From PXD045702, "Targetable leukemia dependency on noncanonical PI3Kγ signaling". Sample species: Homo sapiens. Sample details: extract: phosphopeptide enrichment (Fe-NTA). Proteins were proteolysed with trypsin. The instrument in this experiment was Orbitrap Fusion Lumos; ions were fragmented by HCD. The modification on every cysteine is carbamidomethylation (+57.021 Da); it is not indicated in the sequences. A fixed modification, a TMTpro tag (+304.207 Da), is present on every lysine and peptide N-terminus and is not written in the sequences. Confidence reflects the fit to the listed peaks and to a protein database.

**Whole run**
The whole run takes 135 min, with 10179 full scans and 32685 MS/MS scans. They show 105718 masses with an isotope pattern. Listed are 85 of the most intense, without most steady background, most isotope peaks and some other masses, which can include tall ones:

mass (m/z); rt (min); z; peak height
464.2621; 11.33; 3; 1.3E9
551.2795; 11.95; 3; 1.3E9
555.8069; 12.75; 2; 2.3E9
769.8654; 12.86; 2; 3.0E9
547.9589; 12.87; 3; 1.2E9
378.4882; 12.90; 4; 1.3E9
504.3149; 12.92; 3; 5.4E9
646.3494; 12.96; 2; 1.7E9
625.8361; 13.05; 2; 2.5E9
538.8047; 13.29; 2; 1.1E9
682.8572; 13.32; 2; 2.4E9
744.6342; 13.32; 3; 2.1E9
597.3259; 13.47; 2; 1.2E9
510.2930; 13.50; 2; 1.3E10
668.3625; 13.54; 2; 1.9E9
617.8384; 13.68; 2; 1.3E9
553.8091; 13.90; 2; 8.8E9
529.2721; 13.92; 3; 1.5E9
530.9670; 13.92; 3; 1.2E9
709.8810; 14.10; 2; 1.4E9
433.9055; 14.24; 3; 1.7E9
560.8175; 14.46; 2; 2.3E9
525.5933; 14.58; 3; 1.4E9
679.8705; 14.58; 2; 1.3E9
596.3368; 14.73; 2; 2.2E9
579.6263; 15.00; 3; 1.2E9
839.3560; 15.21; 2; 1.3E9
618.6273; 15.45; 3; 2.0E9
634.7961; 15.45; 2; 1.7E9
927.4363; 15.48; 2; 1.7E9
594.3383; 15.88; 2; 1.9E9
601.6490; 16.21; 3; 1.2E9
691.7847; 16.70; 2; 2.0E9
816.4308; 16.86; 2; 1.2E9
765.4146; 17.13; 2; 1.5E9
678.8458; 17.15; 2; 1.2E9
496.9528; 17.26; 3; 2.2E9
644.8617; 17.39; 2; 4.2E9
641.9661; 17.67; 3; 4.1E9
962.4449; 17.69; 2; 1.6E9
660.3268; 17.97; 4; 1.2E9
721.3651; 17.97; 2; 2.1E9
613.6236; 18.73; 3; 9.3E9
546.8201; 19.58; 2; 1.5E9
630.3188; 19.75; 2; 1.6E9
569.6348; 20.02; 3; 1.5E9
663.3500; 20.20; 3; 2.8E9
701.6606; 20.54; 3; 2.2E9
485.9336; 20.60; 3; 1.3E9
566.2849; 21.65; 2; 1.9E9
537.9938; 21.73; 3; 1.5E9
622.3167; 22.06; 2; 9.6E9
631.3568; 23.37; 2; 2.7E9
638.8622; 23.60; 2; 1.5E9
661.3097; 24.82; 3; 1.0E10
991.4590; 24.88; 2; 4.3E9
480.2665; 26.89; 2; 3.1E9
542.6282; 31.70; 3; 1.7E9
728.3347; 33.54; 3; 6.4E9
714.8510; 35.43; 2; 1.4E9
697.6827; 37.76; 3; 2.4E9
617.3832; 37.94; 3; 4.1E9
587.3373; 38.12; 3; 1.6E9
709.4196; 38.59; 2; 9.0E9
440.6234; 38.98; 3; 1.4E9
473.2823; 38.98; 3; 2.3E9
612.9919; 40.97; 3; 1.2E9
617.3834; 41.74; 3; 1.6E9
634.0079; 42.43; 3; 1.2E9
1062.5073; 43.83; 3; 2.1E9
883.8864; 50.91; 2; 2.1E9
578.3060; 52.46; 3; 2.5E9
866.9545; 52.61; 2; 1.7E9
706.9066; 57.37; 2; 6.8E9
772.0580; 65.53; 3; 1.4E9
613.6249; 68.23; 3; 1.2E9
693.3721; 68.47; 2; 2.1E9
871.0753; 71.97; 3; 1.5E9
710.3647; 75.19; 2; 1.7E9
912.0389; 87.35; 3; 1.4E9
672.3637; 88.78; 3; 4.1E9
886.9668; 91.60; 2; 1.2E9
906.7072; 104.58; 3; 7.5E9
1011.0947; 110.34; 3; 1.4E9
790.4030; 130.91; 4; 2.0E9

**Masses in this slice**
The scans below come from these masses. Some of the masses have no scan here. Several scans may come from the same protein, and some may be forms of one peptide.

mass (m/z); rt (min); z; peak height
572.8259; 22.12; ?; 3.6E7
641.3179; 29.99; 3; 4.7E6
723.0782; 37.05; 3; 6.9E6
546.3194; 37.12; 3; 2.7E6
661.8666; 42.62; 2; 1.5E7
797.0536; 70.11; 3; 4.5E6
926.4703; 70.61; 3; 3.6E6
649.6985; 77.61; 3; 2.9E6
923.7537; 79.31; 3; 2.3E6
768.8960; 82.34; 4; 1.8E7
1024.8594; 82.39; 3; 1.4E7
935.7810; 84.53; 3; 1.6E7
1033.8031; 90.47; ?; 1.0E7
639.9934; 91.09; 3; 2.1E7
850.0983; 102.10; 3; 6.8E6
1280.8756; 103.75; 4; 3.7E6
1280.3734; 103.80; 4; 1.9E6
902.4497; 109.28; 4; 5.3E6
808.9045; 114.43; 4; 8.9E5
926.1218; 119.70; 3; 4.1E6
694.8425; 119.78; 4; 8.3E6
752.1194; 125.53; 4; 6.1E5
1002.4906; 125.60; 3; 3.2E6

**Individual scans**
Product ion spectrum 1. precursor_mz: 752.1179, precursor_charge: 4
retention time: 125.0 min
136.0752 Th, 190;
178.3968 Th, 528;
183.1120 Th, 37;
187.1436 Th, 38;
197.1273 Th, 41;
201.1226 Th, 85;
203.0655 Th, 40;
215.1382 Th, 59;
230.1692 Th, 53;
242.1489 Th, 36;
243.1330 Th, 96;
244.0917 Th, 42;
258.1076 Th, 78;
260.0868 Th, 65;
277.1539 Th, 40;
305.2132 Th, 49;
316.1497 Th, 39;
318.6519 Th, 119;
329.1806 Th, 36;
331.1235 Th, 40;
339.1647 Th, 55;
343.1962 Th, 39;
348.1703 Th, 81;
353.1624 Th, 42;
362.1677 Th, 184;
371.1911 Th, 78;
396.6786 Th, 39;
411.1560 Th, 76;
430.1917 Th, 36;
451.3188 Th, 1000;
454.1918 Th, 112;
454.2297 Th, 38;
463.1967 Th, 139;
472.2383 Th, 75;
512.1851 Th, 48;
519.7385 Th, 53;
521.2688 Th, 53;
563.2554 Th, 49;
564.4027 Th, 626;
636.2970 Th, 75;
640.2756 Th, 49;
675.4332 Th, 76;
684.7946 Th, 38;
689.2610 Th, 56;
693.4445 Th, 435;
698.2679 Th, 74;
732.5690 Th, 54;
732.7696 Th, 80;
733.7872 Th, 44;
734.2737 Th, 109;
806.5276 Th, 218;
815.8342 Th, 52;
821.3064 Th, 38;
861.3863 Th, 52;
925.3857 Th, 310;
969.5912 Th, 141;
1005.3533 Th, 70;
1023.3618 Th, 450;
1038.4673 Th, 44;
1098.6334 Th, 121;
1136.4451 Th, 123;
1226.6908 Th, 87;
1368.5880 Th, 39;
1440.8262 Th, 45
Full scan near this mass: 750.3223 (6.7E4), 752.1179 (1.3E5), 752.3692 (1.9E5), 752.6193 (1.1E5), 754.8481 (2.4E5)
Fragment annotation:
y1 451.3188
y2 564.4027
y3 693.4445
y4 806.5276
y5 969.5912
y6 1098.6334
y7 1226.6908
y9 1440.8262
b3 734.2737
b4 821.3064
b6 1023.3618
b7 1136.4451
y3-18 675.4332
b2-98 521.2688
b3-98 636.2970
b6-98 925.3857
b6-18 1005.3533
b7-98 1038.4673
b11-98 1368.5880
int LS-18 183.1120
int TL-28 187.1436
int TL-18 197.1273
int LS 201.1226
int DS 203.0655
int TL 215.1382
int LQ 242.1489
int LE 243.1330
int DGA 244.0917
int QE 258.1076
int SDG 260.0868
int YL 277.1539
int SDL 316.1497
int GAVT 329.1806
int SDGA 331.1235
int TLQ 343.1962
int LQE 371.1911
int TLQE 472.2383
immonium Y 136.0752
cleaved tag 305.2132
Call: S[Phospho]M[Oxidation]DSSDLSDGAVTLQEYLELK - near certain, 99%
From: ARF GTPase-activating protein GIT1 (GIT1, Q9Y2X7)

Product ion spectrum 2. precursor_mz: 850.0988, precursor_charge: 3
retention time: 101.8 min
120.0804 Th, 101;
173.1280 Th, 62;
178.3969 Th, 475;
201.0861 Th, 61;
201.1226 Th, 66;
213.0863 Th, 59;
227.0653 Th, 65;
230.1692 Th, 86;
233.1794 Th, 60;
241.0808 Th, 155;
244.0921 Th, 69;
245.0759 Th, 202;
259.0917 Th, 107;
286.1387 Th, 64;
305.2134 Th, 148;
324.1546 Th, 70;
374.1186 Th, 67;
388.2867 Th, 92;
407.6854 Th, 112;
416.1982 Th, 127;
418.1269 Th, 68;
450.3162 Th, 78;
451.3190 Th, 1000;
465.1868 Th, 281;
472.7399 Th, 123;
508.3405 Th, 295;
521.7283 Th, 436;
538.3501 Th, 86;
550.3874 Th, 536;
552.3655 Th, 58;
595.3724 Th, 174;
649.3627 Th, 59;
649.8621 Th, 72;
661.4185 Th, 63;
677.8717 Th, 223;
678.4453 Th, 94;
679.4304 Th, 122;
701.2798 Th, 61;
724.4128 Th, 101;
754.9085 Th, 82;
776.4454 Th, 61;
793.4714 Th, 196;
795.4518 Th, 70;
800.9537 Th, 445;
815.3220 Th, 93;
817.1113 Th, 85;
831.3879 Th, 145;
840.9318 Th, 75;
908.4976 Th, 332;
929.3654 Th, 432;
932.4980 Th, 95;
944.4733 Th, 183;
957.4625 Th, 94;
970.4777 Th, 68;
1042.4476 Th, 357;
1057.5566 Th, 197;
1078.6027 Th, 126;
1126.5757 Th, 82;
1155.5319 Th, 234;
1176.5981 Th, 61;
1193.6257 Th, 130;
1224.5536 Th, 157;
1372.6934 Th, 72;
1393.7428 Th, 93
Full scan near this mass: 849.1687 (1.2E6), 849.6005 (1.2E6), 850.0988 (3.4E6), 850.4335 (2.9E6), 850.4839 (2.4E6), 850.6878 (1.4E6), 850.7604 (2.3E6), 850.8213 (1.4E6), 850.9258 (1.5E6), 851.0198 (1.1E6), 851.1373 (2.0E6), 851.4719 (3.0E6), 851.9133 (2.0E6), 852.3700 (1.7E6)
Fragment annotation:
y1 451.3190
y2 550.3874
y3 679.4304
y4 793.4714
y5 908.4976
y7 1078.6027
y8 1193.6257
y10 1393.7428
b3 701.2798
b4 815.3220
b5 929.3654
b6 1042.4476
b7 1155.5319
y3-18 661.4185
y4-17 776.4454
y8-17 1176.5981
b5-98 831.3879
b6-98 944.4733
b7-98 1057.5566
b8-18 1224.5536
b10-98 1372.6934
int LS-28 173.1280
int LS 201.1226
int NE 244.0921
int LDG 286.1387
cleaved tag 305.2134
Call: NS[Phospho]DNNLLSLDGLDNEVK - near certain, 99%
From: Trafficking protein particle complex subunit 8 (TRAPPC8, Q9Y2L5)

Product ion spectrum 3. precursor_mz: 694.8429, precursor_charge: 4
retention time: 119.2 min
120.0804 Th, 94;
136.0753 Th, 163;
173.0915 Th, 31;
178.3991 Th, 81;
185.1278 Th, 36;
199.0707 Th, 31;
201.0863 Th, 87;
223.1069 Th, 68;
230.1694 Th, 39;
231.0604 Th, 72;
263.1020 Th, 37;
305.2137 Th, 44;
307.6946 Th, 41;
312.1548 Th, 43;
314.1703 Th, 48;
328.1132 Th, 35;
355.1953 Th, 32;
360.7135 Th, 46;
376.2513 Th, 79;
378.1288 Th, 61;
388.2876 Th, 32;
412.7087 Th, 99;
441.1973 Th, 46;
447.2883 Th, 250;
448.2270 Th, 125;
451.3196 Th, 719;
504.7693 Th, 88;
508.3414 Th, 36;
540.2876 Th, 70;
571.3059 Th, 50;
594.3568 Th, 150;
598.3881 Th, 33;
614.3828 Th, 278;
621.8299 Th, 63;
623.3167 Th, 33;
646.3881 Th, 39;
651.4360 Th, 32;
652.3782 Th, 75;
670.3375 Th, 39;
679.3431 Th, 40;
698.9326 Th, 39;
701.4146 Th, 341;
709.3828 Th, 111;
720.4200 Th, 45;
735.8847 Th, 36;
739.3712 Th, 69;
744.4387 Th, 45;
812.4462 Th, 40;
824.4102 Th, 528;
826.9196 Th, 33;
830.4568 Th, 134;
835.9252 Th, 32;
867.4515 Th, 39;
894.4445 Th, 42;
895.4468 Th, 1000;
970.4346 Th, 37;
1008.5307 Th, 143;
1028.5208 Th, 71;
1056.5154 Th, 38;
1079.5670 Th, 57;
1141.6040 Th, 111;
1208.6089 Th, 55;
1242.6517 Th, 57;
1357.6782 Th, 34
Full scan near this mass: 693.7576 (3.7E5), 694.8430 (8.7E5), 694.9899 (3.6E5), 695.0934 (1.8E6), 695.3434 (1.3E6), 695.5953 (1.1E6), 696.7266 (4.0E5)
Fragment annotation:
y1 451.3196
y2 614.3828
y2^2 307.6946
y3 701.4146
y4 830.4568
b1 376.2513
b2 447.2883
b3 594.3568
b4 709.3828
b5 824.4102
b6 895.4468
b7 1008.5307
b8 1079.5670
b9 1208.6089
y4-18 812.4462
y6-98 1028.5208
y7-98 1141.6040
y7-98^2 571.3059
y8-98 1242.6517
y8-98^2 621.8299
y9-98 1357.6782
y9-98^2 679.3431
y10-98^2 735.8847
y12-98^2 835.9252
a6 867.4515
int AE-28 173.0915
int AI 185.1278
int AE 201.0863
int DD 231.0604
int FD 263.1020
int IAE 314.1703
int FDD 378.1288
immonium F 120.0804
immonium Y 136.0753
cleaved tag 305.2137
Call: AAFDDAIAELDTLS[Phospho]EESYK - near certain, 98%
From: 14-3-3 protein epsilon (YWHAE, P62258)

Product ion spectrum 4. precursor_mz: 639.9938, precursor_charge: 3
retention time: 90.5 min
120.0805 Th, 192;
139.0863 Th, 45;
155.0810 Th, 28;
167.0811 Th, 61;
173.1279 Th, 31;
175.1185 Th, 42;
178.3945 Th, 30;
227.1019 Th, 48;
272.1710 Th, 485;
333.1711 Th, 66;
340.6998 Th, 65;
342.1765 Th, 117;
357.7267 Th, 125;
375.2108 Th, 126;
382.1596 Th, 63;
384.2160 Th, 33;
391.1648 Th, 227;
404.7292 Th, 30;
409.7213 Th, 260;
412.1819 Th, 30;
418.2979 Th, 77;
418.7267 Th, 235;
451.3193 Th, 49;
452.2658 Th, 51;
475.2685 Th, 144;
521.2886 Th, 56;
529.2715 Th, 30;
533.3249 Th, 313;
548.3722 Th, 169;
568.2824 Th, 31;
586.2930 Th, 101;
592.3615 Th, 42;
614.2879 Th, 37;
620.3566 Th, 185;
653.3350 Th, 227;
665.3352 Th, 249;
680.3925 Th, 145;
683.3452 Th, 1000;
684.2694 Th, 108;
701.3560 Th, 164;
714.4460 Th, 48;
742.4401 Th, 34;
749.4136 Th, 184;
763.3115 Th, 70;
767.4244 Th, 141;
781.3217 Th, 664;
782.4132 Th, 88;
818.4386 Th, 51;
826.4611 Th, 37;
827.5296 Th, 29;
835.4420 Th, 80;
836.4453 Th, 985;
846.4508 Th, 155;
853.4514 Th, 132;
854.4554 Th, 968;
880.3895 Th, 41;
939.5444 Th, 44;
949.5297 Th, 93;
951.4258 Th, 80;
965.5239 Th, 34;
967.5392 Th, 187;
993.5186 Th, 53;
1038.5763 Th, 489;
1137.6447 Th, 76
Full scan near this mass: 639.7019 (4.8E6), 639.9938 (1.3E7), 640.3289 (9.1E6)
Fragment annotation:
y1 175.1185
y2 272.1710
y6 684.2694
y7 781.3217
y7^2 391.1648
y8 880.3895
y9 951.4258
b1 418.2979
b2 533.3249
b3 680.3925
b4 767.4244
b5 854.4554
b6 967.5392
b7 1038.5763
b8 1137.6447
y5-98 529.2715
y6-98 586.2930
y7-98 683.3452
y7-18 763.3115
y7-98^2 342.1765
y7-18^2 382.1596
y8-98 782.4132
y9-98 853.4514
b4-18 749.4136
b5-18 836.4453
b6-18 949.5297
a5 826.4611
a6 939.5444
int PG 155.0810
immonium F 120.0805
Call: IDFSSIAVPGTSS[Phospho]PR - very likely, 85%; else IDFSSIAVPGTS[Phospho]SPR - long shot, 10%
Same sequence; the site is what is uncertain.
From: Protein DDI1 homolog 2 (DDI2, Q5TDH0)

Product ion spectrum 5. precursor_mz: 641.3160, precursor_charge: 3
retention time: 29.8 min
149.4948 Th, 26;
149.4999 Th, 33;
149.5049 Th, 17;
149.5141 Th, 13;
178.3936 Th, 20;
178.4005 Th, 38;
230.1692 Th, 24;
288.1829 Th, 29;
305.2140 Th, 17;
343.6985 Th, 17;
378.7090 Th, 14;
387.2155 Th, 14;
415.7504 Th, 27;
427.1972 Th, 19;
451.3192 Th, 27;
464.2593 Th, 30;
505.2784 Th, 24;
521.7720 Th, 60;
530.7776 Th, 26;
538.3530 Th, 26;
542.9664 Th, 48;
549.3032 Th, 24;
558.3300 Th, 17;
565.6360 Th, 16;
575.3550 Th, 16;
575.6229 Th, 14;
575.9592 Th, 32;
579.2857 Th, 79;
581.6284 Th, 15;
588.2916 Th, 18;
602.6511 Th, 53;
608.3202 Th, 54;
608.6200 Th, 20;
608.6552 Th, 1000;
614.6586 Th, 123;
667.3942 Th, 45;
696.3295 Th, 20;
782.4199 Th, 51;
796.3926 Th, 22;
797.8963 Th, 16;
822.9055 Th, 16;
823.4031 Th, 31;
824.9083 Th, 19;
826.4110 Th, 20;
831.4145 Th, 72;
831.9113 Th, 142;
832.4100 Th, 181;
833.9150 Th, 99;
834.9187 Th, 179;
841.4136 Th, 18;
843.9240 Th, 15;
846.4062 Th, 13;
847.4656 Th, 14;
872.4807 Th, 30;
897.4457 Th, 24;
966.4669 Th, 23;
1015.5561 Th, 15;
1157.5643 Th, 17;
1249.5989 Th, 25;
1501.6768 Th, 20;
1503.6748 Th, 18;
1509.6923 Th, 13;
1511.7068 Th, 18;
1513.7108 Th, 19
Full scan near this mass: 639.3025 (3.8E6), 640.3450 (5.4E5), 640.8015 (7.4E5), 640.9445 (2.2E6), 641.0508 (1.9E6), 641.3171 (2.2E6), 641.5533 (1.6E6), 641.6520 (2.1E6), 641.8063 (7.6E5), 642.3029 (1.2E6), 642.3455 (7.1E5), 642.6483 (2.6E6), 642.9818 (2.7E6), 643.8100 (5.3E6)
Fragment annotation:
y1 451.3192
y2 538.3530
y3 667.3942
y4 782.4199
y5 897.4457
b2 575.3550
b2^2 288.1829
y6-98 966.4669
y8-98 1249.5989
b2-17 558.3300
b5-98^2 464.2593
b6-98^2 521.7720
b7-98 1157.5643
b7-98^2 579.2857
prec-98^3 608.6552
cleaved tag 305.2140
Call: RNPWS[Phospho]DDESK - near certain, 99%
From: DNA topoisomerase 2-beta (TOP2B, Q02880)

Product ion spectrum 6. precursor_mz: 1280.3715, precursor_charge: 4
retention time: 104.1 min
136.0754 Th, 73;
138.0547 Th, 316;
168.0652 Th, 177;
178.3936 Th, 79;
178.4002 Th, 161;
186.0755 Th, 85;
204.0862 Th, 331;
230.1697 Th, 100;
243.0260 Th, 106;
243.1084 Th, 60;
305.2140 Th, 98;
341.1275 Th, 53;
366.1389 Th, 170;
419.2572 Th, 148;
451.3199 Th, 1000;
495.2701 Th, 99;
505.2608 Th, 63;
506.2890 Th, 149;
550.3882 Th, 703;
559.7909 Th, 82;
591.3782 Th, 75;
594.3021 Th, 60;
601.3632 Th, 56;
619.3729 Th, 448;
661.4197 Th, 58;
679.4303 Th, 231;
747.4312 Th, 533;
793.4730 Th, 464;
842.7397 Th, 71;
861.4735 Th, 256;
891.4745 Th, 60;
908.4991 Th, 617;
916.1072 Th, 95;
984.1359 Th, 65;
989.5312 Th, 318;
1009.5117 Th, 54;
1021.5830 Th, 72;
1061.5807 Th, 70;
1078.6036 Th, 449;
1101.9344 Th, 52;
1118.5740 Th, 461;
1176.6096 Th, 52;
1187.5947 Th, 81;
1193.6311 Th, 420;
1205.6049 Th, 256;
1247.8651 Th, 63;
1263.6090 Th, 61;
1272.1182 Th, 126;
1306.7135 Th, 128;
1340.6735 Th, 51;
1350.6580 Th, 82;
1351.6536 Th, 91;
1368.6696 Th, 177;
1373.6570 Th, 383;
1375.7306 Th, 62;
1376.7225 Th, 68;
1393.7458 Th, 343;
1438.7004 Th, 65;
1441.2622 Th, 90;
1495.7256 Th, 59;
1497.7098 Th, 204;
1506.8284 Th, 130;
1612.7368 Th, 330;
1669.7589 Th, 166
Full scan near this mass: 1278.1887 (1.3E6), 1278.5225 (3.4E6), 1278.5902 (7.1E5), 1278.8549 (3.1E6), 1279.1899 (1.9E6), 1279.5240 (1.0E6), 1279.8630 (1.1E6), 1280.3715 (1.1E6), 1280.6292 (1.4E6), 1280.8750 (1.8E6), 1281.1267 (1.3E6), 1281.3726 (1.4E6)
Fragment annotation:
y1 451.3199
y2 550.3882
y3 679.4303
y4 793.4730
y5 908.4991
y6 1021.5830
y7 1078.6036
y8 1193.6311
y9 1306.7135
y10 1393.7458
y11 1506.8284
b1 419.2572
b2 506.2890
b3 619.3729
b4 747.4312
b5 861.4735
b6 989.5312
b7 1118.5740
b8 1205.6049
b9 1368.6696
b10 1497.7098
b11 1612.7368
b12 1669.7589
y3-18 661.4197
y5-17 891.4745
y7-17 1061.5807
y8-17 1176.6096
y10-18 1375.7306
y10-17 1376.7225
b3-18 601.3632
b8-18 1187.5947
b9-18 1350.6580
b9-17 1351.6536
a3 591.3782
a9 1340.6735
int QN 243.1084
immonium Y 136.0754
cleaved tag 305.2140
Call: NSIQNQESYEDGPCTITSNKNS[Phospho]DNNLLSLDGLDNEVK - long shot, 35%; else NSIQNQESYEDGPCTITS[Phospho]NKNSDNNLLSLDGLDNEVK - long shot, 35%; else NSIQNQESYEDGPCT[Phospho]ITSNKNSDNNLLSLDGLDNEVK - long shot, 15%; else NSIQNQESYEDGPCTIT[Phospho]SNKNSDNNLLSLDGLDNEVK - long shot, 15%
Same sequence; the site is what is uncertain.
From: Trafficking protein particle complex subunit 8 (TRAPPC8, Q9Y2L5)

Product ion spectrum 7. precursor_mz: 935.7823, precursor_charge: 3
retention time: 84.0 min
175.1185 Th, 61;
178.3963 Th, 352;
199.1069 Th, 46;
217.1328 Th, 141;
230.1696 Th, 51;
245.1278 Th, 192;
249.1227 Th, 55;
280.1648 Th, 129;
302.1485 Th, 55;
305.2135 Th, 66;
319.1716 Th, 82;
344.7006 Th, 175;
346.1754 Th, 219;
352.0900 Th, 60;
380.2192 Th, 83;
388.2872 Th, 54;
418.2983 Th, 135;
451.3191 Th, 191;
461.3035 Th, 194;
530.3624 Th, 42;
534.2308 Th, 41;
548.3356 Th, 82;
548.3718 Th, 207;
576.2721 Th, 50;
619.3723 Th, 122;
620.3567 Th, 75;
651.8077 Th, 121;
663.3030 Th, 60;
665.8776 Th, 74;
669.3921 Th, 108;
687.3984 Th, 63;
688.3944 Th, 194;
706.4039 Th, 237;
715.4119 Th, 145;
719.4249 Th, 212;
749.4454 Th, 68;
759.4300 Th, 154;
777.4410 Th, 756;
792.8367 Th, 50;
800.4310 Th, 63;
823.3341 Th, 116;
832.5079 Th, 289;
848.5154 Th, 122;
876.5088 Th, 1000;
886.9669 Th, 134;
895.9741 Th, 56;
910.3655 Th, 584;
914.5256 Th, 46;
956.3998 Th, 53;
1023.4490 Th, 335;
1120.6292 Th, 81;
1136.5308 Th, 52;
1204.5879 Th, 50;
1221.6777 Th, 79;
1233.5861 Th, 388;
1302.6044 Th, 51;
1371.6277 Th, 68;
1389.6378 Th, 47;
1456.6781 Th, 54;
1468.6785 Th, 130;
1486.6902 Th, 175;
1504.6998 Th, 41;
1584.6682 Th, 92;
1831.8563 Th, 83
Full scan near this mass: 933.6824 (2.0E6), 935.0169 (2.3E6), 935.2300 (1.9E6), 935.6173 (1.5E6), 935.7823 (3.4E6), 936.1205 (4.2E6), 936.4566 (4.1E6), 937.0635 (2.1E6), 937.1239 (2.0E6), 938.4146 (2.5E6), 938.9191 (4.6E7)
Fragment annotation:
y1 175.1185
y3 319.1716
y5 576.2721
y6 663.3030
y7 823.3341
y8 910.3655
y9 1023.4490
y10 1136.5308
y11 1233.5861
y14 1584.6682
y14^2 792.8367
b2 461.3035
b3 548.3356
b4 619.3723
b5 706.4039
b6 777.4410
b7 876.5088
b9 1120.6292
b10 1221.6777
y3-17 302.1485
y12-98 1302.6044
y12-98^2 651.8077
y13-98 1389.6378
y14-98 1486.6902
y17-98 1831.8563
b5-18 688.3944
b6-18 759.4300
a6 749.4454
a7 848.5154
int TP 199.1069
int PF-28 217.1328
int PF 245.1278
int FT 249.1227
int PFT 346.1754
int PSS[Phospho] 352.0900
cleaved tag 305.2135
Call: GVSASAVPFTPSS[Phospho]PLLSCSQEGSR - near certain, 98%
From: ARF GTPase-activating protein GIT1 (GIT1, Q9Y2X7)

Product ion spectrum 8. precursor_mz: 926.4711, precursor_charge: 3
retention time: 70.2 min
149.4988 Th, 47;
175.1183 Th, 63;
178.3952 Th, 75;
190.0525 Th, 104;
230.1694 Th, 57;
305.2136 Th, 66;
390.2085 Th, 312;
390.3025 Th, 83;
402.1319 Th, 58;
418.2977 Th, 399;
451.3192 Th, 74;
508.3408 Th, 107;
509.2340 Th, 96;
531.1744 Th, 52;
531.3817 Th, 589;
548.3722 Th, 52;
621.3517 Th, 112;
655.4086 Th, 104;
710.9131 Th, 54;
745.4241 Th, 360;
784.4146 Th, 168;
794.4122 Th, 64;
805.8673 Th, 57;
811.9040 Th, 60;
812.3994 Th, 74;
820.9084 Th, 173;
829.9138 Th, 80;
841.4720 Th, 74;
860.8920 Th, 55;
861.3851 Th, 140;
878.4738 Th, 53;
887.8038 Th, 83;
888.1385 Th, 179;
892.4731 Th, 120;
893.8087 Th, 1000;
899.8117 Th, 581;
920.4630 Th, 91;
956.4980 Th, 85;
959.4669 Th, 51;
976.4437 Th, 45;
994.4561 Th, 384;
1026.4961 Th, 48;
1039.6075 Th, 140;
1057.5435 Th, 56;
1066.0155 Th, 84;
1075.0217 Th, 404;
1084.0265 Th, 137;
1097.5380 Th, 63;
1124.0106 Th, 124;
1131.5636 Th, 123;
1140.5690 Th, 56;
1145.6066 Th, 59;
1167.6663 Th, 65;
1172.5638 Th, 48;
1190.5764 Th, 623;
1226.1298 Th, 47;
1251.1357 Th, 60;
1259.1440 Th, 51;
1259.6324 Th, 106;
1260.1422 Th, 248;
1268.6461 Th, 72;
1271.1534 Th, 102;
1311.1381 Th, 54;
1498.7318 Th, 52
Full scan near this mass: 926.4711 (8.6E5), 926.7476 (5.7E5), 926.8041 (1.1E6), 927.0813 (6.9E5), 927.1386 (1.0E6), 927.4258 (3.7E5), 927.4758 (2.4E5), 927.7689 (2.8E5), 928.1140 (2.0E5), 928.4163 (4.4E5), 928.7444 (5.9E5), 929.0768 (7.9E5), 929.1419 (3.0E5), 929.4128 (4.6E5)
Fragment annotation: no ion series assigned
Call: unassigned

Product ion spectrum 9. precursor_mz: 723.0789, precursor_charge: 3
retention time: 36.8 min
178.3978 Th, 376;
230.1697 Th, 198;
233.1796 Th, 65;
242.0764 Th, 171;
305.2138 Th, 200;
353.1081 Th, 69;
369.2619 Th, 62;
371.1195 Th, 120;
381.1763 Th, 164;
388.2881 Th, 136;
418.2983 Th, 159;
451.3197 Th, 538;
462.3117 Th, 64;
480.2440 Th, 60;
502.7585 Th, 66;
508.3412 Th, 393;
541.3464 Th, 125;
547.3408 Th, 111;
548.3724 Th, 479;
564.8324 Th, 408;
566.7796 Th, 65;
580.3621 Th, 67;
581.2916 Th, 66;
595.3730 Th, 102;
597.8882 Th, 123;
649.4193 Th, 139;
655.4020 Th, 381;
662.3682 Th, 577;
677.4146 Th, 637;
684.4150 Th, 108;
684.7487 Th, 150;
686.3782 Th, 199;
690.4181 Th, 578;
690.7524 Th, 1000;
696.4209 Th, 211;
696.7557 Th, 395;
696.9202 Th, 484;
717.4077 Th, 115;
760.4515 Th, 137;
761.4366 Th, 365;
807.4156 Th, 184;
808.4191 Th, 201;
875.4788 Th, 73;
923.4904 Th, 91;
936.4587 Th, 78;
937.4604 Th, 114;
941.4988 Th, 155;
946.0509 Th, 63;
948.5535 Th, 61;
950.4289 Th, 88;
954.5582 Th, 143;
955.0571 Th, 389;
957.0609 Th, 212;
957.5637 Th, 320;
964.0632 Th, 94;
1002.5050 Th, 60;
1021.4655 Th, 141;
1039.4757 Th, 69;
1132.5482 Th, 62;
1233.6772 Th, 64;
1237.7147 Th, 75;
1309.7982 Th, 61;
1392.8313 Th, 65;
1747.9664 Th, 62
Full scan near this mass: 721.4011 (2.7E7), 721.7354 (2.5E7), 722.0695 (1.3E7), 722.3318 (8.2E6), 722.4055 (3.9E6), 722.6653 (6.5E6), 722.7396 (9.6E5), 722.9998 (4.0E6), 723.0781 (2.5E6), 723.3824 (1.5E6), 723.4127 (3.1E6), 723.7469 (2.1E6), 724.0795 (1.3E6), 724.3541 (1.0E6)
Fragment annotation:
y1 451.3197
y2 580.3621
y3 677.4146
b1^2 369.2619
b3^2 462.3117
b5^2 541.3464
b6^2 597.8882
b7 1309.7982
b7^2 655.4020
y4-98 760.4515
y5-98 875.4788
b8-98 1392.8313
b8-98^2 696.9202
prec-98^3 690.4181
prec-17^3 717.4077
cleaved tag 305.2138
prec-98^3 iso1 690.7524
Call: KVSGTLDT[Phospho]PEK - near certain, 99%
From: MKI67 FHA domain-interacting nucleolar phosphoprotein (NIFK, Q9BYG3)

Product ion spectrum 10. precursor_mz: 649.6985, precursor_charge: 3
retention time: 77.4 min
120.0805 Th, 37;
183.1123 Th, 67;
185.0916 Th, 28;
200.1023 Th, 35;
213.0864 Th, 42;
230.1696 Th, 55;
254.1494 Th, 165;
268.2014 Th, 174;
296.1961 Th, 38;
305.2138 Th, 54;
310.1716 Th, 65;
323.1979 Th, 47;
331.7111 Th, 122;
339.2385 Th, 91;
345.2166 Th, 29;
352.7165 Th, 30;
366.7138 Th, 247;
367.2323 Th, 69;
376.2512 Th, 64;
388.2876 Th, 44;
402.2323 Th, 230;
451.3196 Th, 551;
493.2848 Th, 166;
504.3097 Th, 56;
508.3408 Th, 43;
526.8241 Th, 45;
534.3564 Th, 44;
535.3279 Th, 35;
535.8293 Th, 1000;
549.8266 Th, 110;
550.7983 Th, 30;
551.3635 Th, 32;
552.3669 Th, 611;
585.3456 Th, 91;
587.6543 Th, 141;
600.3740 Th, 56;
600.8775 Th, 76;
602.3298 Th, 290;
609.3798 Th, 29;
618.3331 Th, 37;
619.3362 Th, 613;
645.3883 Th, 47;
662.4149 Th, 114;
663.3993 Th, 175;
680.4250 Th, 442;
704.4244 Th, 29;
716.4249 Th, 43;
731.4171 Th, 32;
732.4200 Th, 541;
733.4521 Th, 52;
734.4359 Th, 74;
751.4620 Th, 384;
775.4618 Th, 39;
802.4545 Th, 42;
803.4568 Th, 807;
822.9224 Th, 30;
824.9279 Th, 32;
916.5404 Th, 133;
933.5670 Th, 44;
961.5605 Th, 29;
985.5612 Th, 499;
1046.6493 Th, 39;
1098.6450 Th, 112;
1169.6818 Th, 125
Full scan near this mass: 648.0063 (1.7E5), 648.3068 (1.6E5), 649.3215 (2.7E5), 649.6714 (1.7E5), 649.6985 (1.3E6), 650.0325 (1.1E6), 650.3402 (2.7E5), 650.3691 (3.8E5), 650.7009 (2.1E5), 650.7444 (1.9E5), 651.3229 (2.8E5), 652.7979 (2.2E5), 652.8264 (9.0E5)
Fragment annotation:
y1 451.3196
y2 552.3669
y3 680.4250
y4 751.4620
b1 376.2512
b2 504.3097
b3 619.3362
b4 732.4200
b5 803.4568
b6 916.5404
y2-18 534.3564
y3-18 662.4149
y3-17 663.3993
y3-18^2 331.7111
y4-18 733.4521
y4-17 734.4359
y4-18^2 367.2323
y6-98 933.5670
y7-98 1046.6493
b7-98 985.5612
b8-98 1098.6450
b9-98 1169.6818
a4 704.4244
a5 775.4618
int AQ 200.1023
cleaved tag 305.2138
Call: AQDLALS[Phospho]LAQTK - near certain, 99%
From: Centrosome-associated protein CEP250 (CEP250, Q9BV73)

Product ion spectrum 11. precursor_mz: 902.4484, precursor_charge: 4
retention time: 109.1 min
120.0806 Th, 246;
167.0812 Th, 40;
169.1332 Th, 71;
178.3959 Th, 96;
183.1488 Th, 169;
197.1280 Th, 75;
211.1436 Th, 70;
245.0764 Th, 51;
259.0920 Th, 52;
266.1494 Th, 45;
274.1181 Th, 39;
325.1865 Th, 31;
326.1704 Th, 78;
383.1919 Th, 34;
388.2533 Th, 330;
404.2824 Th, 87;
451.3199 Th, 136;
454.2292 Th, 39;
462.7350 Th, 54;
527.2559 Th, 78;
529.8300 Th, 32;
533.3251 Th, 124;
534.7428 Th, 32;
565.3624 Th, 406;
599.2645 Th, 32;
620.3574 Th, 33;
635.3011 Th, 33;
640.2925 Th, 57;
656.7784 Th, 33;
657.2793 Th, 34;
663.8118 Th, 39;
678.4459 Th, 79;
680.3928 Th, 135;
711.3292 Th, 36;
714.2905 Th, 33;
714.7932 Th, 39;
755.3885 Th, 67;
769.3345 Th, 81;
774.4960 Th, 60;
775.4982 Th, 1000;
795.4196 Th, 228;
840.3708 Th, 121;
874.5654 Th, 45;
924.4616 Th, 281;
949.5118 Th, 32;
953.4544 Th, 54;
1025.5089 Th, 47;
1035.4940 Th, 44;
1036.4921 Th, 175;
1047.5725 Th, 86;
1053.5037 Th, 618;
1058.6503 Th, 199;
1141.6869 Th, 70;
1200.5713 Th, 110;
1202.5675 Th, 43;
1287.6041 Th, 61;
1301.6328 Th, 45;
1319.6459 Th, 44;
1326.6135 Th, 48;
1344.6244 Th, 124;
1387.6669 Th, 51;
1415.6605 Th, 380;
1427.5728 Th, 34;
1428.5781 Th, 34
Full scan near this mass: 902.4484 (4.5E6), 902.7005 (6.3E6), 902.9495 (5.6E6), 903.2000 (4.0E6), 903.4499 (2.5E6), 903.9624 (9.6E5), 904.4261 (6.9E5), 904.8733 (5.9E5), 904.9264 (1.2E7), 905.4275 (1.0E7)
Fragment annotation:
y1 451.3199
y2 565.3624
y3 678.4459
y4 775.4982
y4^2 388.2533
y5 874.5654
y7 1058.6503
y7^2 529.8300
b1 404.2824
b2 533.3251
b3 680.3928
b4 795.4196
b5 924.4616
b6 1053.5037
b7 1200.5713
b8 1287.6041
b9 1344.6244
b10 1415.6605
y8-98 1141.6869
y16-98^2 949.5118
y18-98^2 1047.5725
b6-18 1035.4940
b9-18 1326.6135
a6 1025.5089
a10 1387.6669
int PV-28 169.1332
int PI-28 183.1488
int PV 197.1280
int PI 211.1436
int DE 245.0764
int EE 259.0920
int PIN 325.1865
int PVE 326.1704
int PVEG 383.1919
int PVEGA 454.2292
immonium F 120.0806
Call: VEFDEEFSGAPVEGAGEEALT[Phospho]PSVPINK - near certain, 99%
From: DNA topoisomerase 2-beta (TOP2B, Q02880)

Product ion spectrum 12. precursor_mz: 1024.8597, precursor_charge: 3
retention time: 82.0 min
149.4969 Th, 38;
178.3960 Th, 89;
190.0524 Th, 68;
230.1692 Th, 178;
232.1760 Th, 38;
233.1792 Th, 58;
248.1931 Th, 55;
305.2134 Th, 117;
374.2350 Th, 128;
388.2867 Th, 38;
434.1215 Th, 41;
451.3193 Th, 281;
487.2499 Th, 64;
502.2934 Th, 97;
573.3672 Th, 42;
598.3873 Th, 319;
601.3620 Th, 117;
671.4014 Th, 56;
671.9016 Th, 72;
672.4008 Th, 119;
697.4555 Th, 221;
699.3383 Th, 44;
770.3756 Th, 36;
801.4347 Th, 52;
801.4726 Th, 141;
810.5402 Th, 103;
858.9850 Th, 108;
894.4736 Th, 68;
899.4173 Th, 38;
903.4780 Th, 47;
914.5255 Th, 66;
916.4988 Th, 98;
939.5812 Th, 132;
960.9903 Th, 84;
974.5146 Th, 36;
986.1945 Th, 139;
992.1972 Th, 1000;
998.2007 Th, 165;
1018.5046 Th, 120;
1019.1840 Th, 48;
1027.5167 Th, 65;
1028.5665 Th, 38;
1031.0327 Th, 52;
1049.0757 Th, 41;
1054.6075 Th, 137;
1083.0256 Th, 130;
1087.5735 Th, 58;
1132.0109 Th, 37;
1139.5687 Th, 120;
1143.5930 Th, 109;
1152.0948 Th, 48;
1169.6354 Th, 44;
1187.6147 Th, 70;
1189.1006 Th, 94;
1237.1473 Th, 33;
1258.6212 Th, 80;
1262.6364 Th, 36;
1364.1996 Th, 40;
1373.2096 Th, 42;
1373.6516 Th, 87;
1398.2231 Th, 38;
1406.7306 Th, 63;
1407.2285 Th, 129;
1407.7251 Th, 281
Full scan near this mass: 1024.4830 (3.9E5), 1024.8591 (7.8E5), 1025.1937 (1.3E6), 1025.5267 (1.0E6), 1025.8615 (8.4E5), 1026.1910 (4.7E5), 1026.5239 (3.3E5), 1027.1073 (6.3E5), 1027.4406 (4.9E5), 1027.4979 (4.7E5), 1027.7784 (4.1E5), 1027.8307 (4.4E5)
Fragment annotation:
y1 451.3193
y2 598.3873
y3 697.4555
y4 810.5402
y5 939.5812
y6 1054.6075
y7 1169.6354
y8^2 801.4726
y9^2 858.9850
y10^2 916.4988
y12^2 1031.0327
y13^2 1087.5735
y14^2 1152.0948
y15^2 1187.6147
y16^2 1237.1473
b3 699.3383
b4 770.3756
b5 899.4173
b14^2 1132.0109
b2-98 502.2934
b3-98 601.3620
b4-98 672.4008
b5-98 801.4347
b6-98 914.5255
b7-98 1028.5665
b8-98 1143.5930
b9-98 1258.6212
b10-98 1373.6516
b11-98^2 903.4780
b12-98^2 960.9903
b13-98^2 1018.5046
b14-98^2 1083.0256
b15-98^2 1139.5687
b16-98^2 1189.1006
b17-98^2 1262.6364
prec-98^3 992.1972
prec-17^3 1019.1840
cleaved tag 305.2134
Call: S[Phospho]QVAELNDDDKDDEIVFK - near certain, 99%
From: MKI67 FHA domain-interacting nucleolar phosphoprotein (NIFK, Q9BYG3)

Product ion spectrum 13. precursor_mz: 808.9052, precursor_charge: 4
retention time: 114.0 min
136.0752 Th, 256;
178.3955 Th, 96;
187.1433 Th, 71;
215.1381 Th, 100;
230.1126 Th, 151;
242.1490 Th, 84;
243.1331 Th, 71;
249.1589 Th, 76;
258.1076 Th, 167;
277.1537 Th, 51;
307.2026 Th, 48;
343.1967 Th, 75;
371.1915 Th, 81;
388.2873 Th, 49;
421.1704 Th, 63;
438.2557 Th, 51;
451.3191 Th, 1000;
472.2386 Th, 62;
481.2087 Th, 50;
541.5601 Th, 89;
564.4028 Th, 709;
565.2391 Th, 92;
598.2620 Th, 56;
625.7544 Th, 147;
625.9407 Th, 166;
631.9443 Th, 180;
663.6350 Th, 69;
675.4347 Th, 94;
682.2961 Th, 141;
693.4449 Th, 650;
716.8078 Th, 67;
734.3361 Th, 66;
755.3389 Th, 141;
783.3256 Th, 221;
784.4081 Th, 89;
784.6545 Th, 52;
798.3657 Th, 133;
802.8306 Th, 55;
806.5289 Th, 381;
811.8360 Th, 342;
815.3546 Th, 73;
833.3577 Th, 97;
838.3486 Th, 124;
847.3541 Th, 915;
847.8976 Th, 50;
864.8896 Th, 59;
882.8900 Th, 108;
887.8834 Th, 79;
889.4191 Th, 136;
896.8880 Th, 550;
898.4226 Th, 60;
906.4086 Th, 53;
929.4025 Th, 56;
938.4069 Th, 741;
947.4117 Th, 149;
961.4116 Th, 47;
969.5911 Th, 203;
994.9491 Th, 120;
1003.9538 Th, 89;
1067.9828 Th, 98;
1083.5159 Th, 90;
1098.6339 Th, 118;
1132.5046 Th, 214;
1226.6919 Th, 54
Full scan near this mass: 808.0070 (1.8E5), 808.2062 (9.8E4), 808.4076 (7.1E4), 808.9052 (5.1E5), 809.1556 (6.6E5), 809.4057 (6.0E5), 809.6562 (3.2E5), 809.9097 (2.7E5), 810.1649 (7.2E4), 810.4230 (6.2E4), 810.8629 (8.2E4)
Against scan 1, this peptide measures about 227.15 Da heavier. Shared peaks include scan 1's y1, y2, y3, y4, y5, y6 and y7. Moved by the same mass: that scan's b3 to 961.4116 (b5 here).
Fragment annotation:
y1 451.3191
y2 564.4028
y3 693.4449
y4 806.5289
y5 969.5911
y6 1098.6339
y7 1226.6919
b5 961.4116
b5^2 481.2087
b8^2 625.7544
b9^2 682.2961
b11^2 783.3256
b12^2 811.8360
b13^2 847.3541
b14^2 896.8880
b15^2 947.4117
b16^2 1003.9538
b17^2 1067.9828
b18^2 1132.5046
y3-18 675.4347
b10-18^2 716.8078
b11-98^2 734.3361
b12-18^2 802.8306
b13-98^2 798.3657
b13-18^2 838.3486
b14-98^2 847.8976
b14-18^2 887.8834
b15-98^2 898.4226
b15-18^2 938.4069
b16-18^2 994.9491
b18-98^2 1083.5159
prec-98^4 784.4081
int TL-28 187.1433
int TL 215.1381
int QE-28 230.1126
int LQ 242.1490
int LE 243.1331
int YL-28 249.1589
int QE 258.1076
int YL 277.1537
int TLQ 343.1967
int LQE 371.1915
int QEY 421.1704
int TLQE 472.2386
immonium Y 136.0752
prec-98^4 iso1 784.6545
Call: ARS[Phospho]M[Oxidation]DSSDLSDGAVTLQEYLELK - likely, 75%; else ARSM[Oxidation]DSS[Phospho]DLSDGAVTLQEYLELK - long shot, 10%; else ARSM[Oxidation]DS[Phospho]SDLSDGAVTLQEYLELK - long shot, 10%
Same sequence; the site is what is uncertain.
From: ARF GTPase-activating protein GIT1 (GIT1, Q9Y2X7)

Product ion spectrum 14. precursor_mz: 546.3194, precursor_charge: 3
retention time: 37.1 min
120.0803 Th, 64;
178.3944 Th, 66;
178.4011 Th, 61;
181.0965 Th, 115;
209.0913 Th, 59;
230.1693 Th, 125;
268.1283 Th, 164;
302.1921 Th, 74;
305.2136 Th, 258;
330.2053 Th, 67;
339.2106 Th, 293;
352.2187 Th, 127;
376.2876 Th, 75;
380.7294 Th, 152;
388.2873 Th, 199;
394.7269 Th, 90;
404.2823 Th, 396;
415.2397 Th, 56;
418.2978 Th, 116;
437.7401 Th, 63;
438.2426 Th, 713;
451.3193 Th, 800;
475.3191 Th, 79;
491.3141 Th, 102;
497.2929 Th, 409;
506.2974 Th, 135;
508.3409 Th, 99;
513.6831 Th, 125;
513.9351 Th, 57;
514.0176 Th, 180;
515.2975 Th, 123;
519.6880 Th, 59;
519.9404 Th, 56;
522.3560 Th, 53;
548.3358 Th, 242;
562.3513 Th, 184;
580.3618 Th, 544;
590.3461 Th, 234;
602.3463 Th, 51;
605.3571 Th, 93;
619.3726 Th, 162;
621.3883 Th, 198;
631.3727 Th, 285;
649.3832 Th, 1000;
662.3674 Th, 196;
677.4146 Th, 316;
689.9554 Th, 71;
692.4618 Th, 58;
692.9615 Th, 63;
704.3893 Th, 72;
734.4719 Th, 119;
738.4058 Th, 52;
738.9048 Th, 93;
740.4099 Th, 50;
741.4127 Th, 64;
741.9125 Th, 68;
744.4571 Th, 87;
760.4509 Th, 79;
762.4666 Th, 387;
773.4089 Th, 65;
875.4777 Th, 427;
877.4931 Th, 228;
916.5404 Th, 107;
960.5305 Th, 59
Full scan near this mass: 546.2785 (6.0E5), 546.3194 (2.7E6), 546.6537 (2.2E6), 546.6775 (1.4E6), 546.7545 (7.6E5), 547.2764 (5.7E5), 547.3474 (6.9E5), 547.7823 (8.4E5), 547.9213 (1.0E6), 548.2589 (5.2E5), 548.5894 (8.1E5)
Against scan 9, the neutral mass is about 530.28 Da lighter. The peaks in common include scan 9's y1, y2 and y3.
Fragment annotation:
y1 451.3193
y2 580.3618
y3 677.4146
y3^2 339.2106
y4 760.4509
y4^2 380.7294
y5 875.4777
y5^2 438.2426
b1 404.2823
b2 491.3141
b3 548.3358
b4 649.3832
b5 762.4666
b6 877.4931
b7 960.5305
y2-18 562.3513
y3-18^2 330.2053
b4-18 631.3727
b5-18 744.4571
a1 376.2876
a4 621.3883
a5 734.4719
int T[Dehydrated]P 181.0965
cleaved tag 305.2136
Call: VSGTLDT[Dehydrated]PEK - very likely, 90%
From: MKI67 FHA domain-interacting nucleolar phosphoprotein (NIFK, Q9BYG3)

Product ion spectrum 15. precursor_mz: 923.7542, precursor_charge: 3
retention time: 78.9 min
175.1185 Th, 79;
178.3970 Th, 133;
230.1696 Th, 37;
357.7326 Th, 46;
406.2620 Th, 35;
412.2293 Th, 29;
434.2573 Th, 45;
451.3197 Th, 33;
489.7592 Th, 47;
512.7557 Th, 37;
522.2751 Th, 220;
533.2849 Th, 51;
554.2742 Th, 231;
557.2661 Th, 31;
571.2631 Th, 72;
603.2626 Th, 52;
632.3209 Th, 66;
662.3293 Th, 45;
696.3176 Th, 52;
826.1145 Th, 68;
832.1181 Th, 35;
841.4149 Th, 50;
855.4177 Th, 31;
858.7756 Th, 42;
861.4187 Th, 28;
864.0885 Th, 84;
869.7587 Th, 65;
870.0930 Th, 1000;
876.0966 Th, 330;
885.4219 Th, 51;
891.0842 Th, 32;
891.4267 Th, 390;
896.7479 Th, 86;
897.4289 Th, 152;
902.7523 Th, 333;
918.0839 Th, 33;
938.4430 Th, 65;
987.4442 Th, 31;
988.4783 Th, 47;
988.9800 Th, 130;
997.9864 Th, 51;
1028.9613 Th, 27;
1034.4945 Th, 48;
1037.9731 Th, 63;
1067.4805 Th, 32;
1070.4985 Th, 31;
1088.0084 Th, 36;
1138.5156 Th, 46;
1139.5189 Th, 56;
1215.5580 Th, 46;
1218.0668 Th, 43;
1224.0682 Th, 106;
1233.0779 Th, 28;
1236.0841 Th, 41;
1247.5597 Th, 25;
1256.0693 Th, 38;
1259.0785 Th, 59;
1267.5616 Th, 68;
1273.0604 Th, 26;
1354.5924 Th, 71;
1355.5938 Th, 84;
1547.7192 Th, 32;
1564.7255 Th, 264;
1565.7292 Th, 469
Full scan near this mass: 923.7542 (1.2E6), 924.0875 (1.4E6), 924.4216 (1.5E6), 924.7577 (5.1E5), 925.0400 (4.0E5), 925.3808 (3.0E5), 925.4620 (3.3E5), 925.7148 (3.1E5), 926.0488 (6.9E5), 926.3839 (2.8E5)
Fragment annotation:
y1 175.1185
y4 533.2849
y5 662.3293
y7 938.4430
y8 1067.4805
y9 1138.5156
y10 1267.5616
y11 1354.5924
y13 1564.7255
b1 434.2573
b3 696.3176
b6^2 512.7557
b7^2 603.2626
y17-98^2 988.4783
y17-17^2 1028.9613
b3-64 632.3209
b7-98^2 554.2742
a1 406.2620
prec-98^3 891.0842
prec-17^3 918.0839
y9 iso1 1139.5189
y11 iso1 1355.5938
y13 iso1 1565.7292
Call: EM[Oxidation]DTART[Phospho]PLSEAEFEEIMNR - very likely, 95%
From: Cleavage and polyadenylation specificity factor subunit 6 (CPSF6, Q16630)

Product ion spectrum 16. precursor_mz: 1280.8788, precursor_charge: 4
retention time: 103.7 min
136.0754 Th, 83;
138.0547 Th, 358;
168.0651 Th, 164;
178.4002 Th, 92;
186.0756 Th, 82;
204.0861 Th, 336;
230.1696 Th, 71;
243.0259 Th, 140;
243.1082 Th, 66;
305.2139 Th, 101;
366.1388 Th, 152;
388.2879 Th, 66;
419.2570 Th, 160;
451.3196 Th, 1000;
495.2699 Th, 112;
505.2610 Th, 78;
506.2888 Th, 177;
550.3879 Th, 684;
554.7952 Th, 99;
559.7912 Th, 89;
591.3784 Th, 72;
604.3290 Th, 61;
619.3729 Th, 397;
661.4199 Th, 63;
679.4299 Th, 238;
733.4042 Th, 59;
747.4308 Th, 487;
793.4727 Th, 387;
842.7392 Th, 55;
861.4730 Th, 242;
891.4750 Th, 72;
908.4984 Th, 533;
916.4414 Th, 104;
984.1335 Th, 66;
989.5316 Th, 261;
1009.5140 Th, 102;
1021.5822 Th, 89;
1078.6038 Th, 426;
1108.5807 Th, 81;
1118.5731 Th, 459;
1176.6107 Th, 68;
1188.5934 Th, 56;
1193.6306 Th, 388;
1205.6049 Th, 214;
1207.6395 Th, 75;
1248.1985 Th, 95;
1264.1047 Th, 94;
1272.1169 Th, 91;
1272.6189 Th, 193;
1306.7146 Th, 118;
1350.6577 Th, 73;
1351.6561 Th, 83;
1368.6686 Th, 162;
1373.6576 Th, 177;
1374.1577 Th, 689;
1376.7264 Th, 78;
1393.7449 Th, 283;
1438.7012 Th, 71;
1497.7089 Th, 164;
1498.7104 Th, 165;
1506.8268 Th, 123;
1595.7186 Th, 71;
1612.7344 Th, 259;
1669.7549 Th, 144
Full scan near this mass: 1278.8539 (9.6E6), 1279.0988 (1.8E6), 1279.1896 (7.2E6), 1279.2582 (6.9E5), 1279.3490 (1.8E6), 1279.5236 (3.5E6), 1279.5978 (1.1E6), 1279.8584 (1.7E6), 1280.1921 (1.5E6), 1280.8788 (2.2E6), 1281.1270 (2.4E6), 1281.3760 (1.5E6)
Fragment annotation:
y1 451.3196
y2 550.3879
y3 679.4299
y4 793.4727
y5 908.4984
y6 1021.5822
y7 1078.6038
y8 1193.6306
y9 1306.7146
y10 1393.7449
y11 1506.8268
b1 419.2570
b2 506.2888
b3 619.3729
b4 747.4308
b5 861.4730
b6 989.5316
b7 1118.5731
b8 1205.6049
b9 1368.6686
b10 1497.7089
b11 1612.7344
b12 1669.7549
y3-18 661.4199
y5-17 891.4750
y8-17 1176.6107
y10-17 1376.7264
b9-18 1350.6577
b11-17 1595.7186
a3 591.3784
int QN 243.1082
immonium Y 136.0754
cleaved tag 305.2139
b9-18 iso1 1351.6561
b10 iso1 1498.7104
Call: NSIQNQESYEDGPCTITSNKNS[Phospho]DNNLLSLDGLDNEVK selected as M+2 - long shot, 35%; else NSIQNQESYEDGPCTITS[Phospho]NKNSDNNLLSLDGLDNEVK selected as M+2 - long shot, 35%; else NSIQNQESYEDGPCT[Phospho]ITSNKNSDNNLLSLDGLDNEVK selected as M+2 - long shot, 15%; else NSIQNQESYEDGPCTIT[Phospho]SNKNSDNNLLSLDGLDNEVK selected as M+2 - long shot, 15%
Same sequence; the site is what is uncertain.
From: Trafficking protein particle complex subunit 8 (TRAPPC8, Q9Y2L5)

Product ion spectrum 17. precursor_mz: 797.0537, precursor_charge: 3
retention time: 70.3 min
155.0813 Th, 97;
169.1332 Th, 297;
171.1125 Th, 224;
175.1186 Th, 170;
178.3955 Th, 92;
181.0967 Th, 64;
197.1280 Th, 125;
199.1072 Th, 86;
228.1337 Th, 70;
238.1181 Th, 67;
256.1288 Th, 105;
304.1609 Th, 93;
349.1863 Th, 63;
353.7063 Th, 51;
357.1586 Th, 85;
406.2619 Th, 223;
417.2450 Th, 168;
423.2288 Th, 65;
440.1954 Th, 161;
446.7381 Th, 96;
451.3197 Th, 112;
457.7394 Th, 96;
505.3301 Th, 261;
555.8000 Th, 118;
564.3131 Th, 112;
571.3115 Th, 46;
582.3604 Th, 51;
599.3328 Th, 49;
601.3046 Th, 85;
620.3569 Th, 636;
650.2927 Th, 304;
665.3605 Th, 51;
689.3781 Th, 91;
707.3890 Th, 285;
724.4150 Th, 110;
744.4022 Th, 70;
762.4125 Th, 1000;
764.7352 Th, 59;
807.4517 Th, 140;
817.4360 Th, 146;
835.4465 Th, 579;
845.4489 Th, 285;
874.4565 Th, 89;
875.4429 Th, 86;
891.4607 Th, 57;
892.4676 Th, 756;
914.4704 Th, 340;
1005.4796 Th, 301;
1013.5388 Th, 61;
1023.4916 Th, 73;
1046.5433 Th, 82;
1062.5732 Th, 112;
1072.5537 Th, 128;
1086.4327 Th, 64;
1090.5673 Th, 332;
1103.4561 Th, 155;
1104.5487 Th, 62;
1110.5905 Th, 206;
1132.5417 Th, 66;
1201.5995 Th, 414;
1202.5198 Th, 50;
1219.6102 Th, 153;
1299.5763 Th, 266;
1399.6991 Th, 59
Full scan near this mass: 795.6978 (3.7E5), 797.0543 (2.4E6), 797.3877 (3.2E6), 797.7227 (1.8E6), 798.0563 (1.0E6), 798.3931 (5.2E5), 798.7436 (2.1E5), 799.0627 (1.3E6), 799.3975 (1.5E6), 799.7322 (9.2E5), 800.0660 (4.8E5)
Fragment annotation:
y1 175.1186
y2 304.1609
y3 417.2450
y4 564.3131
y5 665.3605
y6 762.4125
y8 1103.4561
y9 1202.5198
y10 1299.5763
y10^2 650.2927
b1 406.2619
b2 505.3301
b3 620.3569
b4 707.3890
b5 835.4465
b6 892.4676
b8 1090.5673
y6-18 744.4022
y7-98 845.4489
y7-98^2 423.2288
y8-98 1005.4796
y8-17 1086.4327
y9-98 1104.5487
y10-98 1201.5995
y10-98^2 601.3046
y12-98 1399.6991
b4-18 689.3781
b5-18 817.4360
b6-18 874.4565
b6-17 875.4429
b8-18 1072.5537
a5 807.4517
a8 1062.5732
int GP 155.0813
int PV-28 169.1332
int PT-28 171.1125
int PT-18 181.0967
int PV 197.1280
int PT 199.1072
int GPT-18 238.1181
int GPT 256.1288
int PVC 357.1586
Call: TVDSQGPTPVCT[Phospho]PTFLER - near certain, 99%
From: MKI67 FHA domain-interacting nucleolar phosphoprotein (NIFK, Q9BYG3)

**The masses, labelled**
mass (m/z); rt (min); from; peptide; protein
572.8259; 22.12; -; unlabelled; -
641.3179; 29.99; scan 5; RNPWS[Phospho]DDESK; TOP2B
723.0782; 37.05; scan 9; KVSGTLDT[Phospho]PEK; NIFK
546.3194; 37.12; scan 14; VSGTLDT[Dehydrated]PEK; NIFK
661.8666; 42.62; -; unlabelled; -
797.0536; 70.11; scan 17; TVDSQGPTPVCT[Phospho]PTFLER; NIFK
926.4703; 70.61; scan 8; unlabelled; -
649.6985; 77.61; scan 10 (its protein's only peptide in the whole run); AQDLALS[Phospho]LAQTK; CEP250 (rests on one peptide)
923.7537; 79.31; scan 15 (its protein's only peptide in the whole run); EM[Oxidation]DTART[Phospho]PLSEAEFEEIMNR; CPSF6 (rests on one peptide)
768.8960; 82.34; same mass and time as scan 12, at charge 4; S[Phospho]QVAELNDDDKDDEIVFK; NIFK
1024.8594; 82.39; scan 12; S[Phospho]QVAELNDDDKDDEIVFK; NIFK
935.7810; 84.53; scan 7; GVSASAVPFTPSS[Phospho]PLLSCSQEGSR; GIT1
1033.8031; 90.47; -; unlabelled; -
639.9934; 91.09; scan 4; IDFSSIAVPGTSS[Phospho]PR (site uncertain); DDI2
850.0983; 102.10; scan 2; NS[Phospho]DNNLLSLDGLDNEVK; TRAPPC8
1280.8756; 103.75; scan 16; NSIQNQESYEDGPCTITSNKNS[Phospho]DNNLLSLDGLDNEVK selected as M+2 (site uncertain); TRAPPC8
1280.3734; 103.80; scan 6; NSIQNQESYEDGPCTITSNKNS[Phospho]DNNLLSLDGLDNEVK (site uncertain); TRAPPC8
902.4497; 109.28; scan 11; VEFDEEFSGAPVEGAGEEALT[Phospho]PSVPINK; TOP2B
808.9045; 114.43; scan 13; ARS[Phospho]M[Oxidation]DSSDLSDGAVTLQEYLELK (site uncertain); GIT1
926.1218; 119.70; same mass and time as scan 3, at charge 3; AAFDDAIAELDTLS[Phospho]EESYK; YWHAE
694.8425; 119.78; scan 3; AAFDDAIAELDTLS[Phospho]EESYK; YWHAE
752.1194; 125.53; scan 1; S[Phospho]M[Oxidation]DSSDLSDGAVTLQEYLELK; GIT1
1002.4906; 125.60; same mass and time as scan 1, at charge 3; S[Phospho]M[Oxidation]DSSDLSDGAVTLQEYLELK; GIT1

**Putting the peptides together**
- Scans 1, 7 and 13: 3 peptides of ARF GTPase-activating protein GIT1 (GIT1, Q9Y2X7). These scans cover residues 408-430 and 559-582 of its 761 residues.
- Scans 2, 6 and 16: 2 peptides of Trafficking protein particle complex subunit 8 (TRAPPC8, Q9Y2L5). These scans cover residues 252-288 of its 1435 residues.
- Scans 5 and 11: 2 peptides of DNA topoisomerase 2-beta (TOP2B, Q02880). These scans cover residues 1272-1299 and 1332-1341 of its 1626 residues.
- Scans 9, 12, 14 and 17: 4 peptides of MKI67 FHA domain-interacting nucleolar phosphoprotein (NIFK, Q9BYG3). These scans cover residues 216-244 and 247-264 of its 293 residues.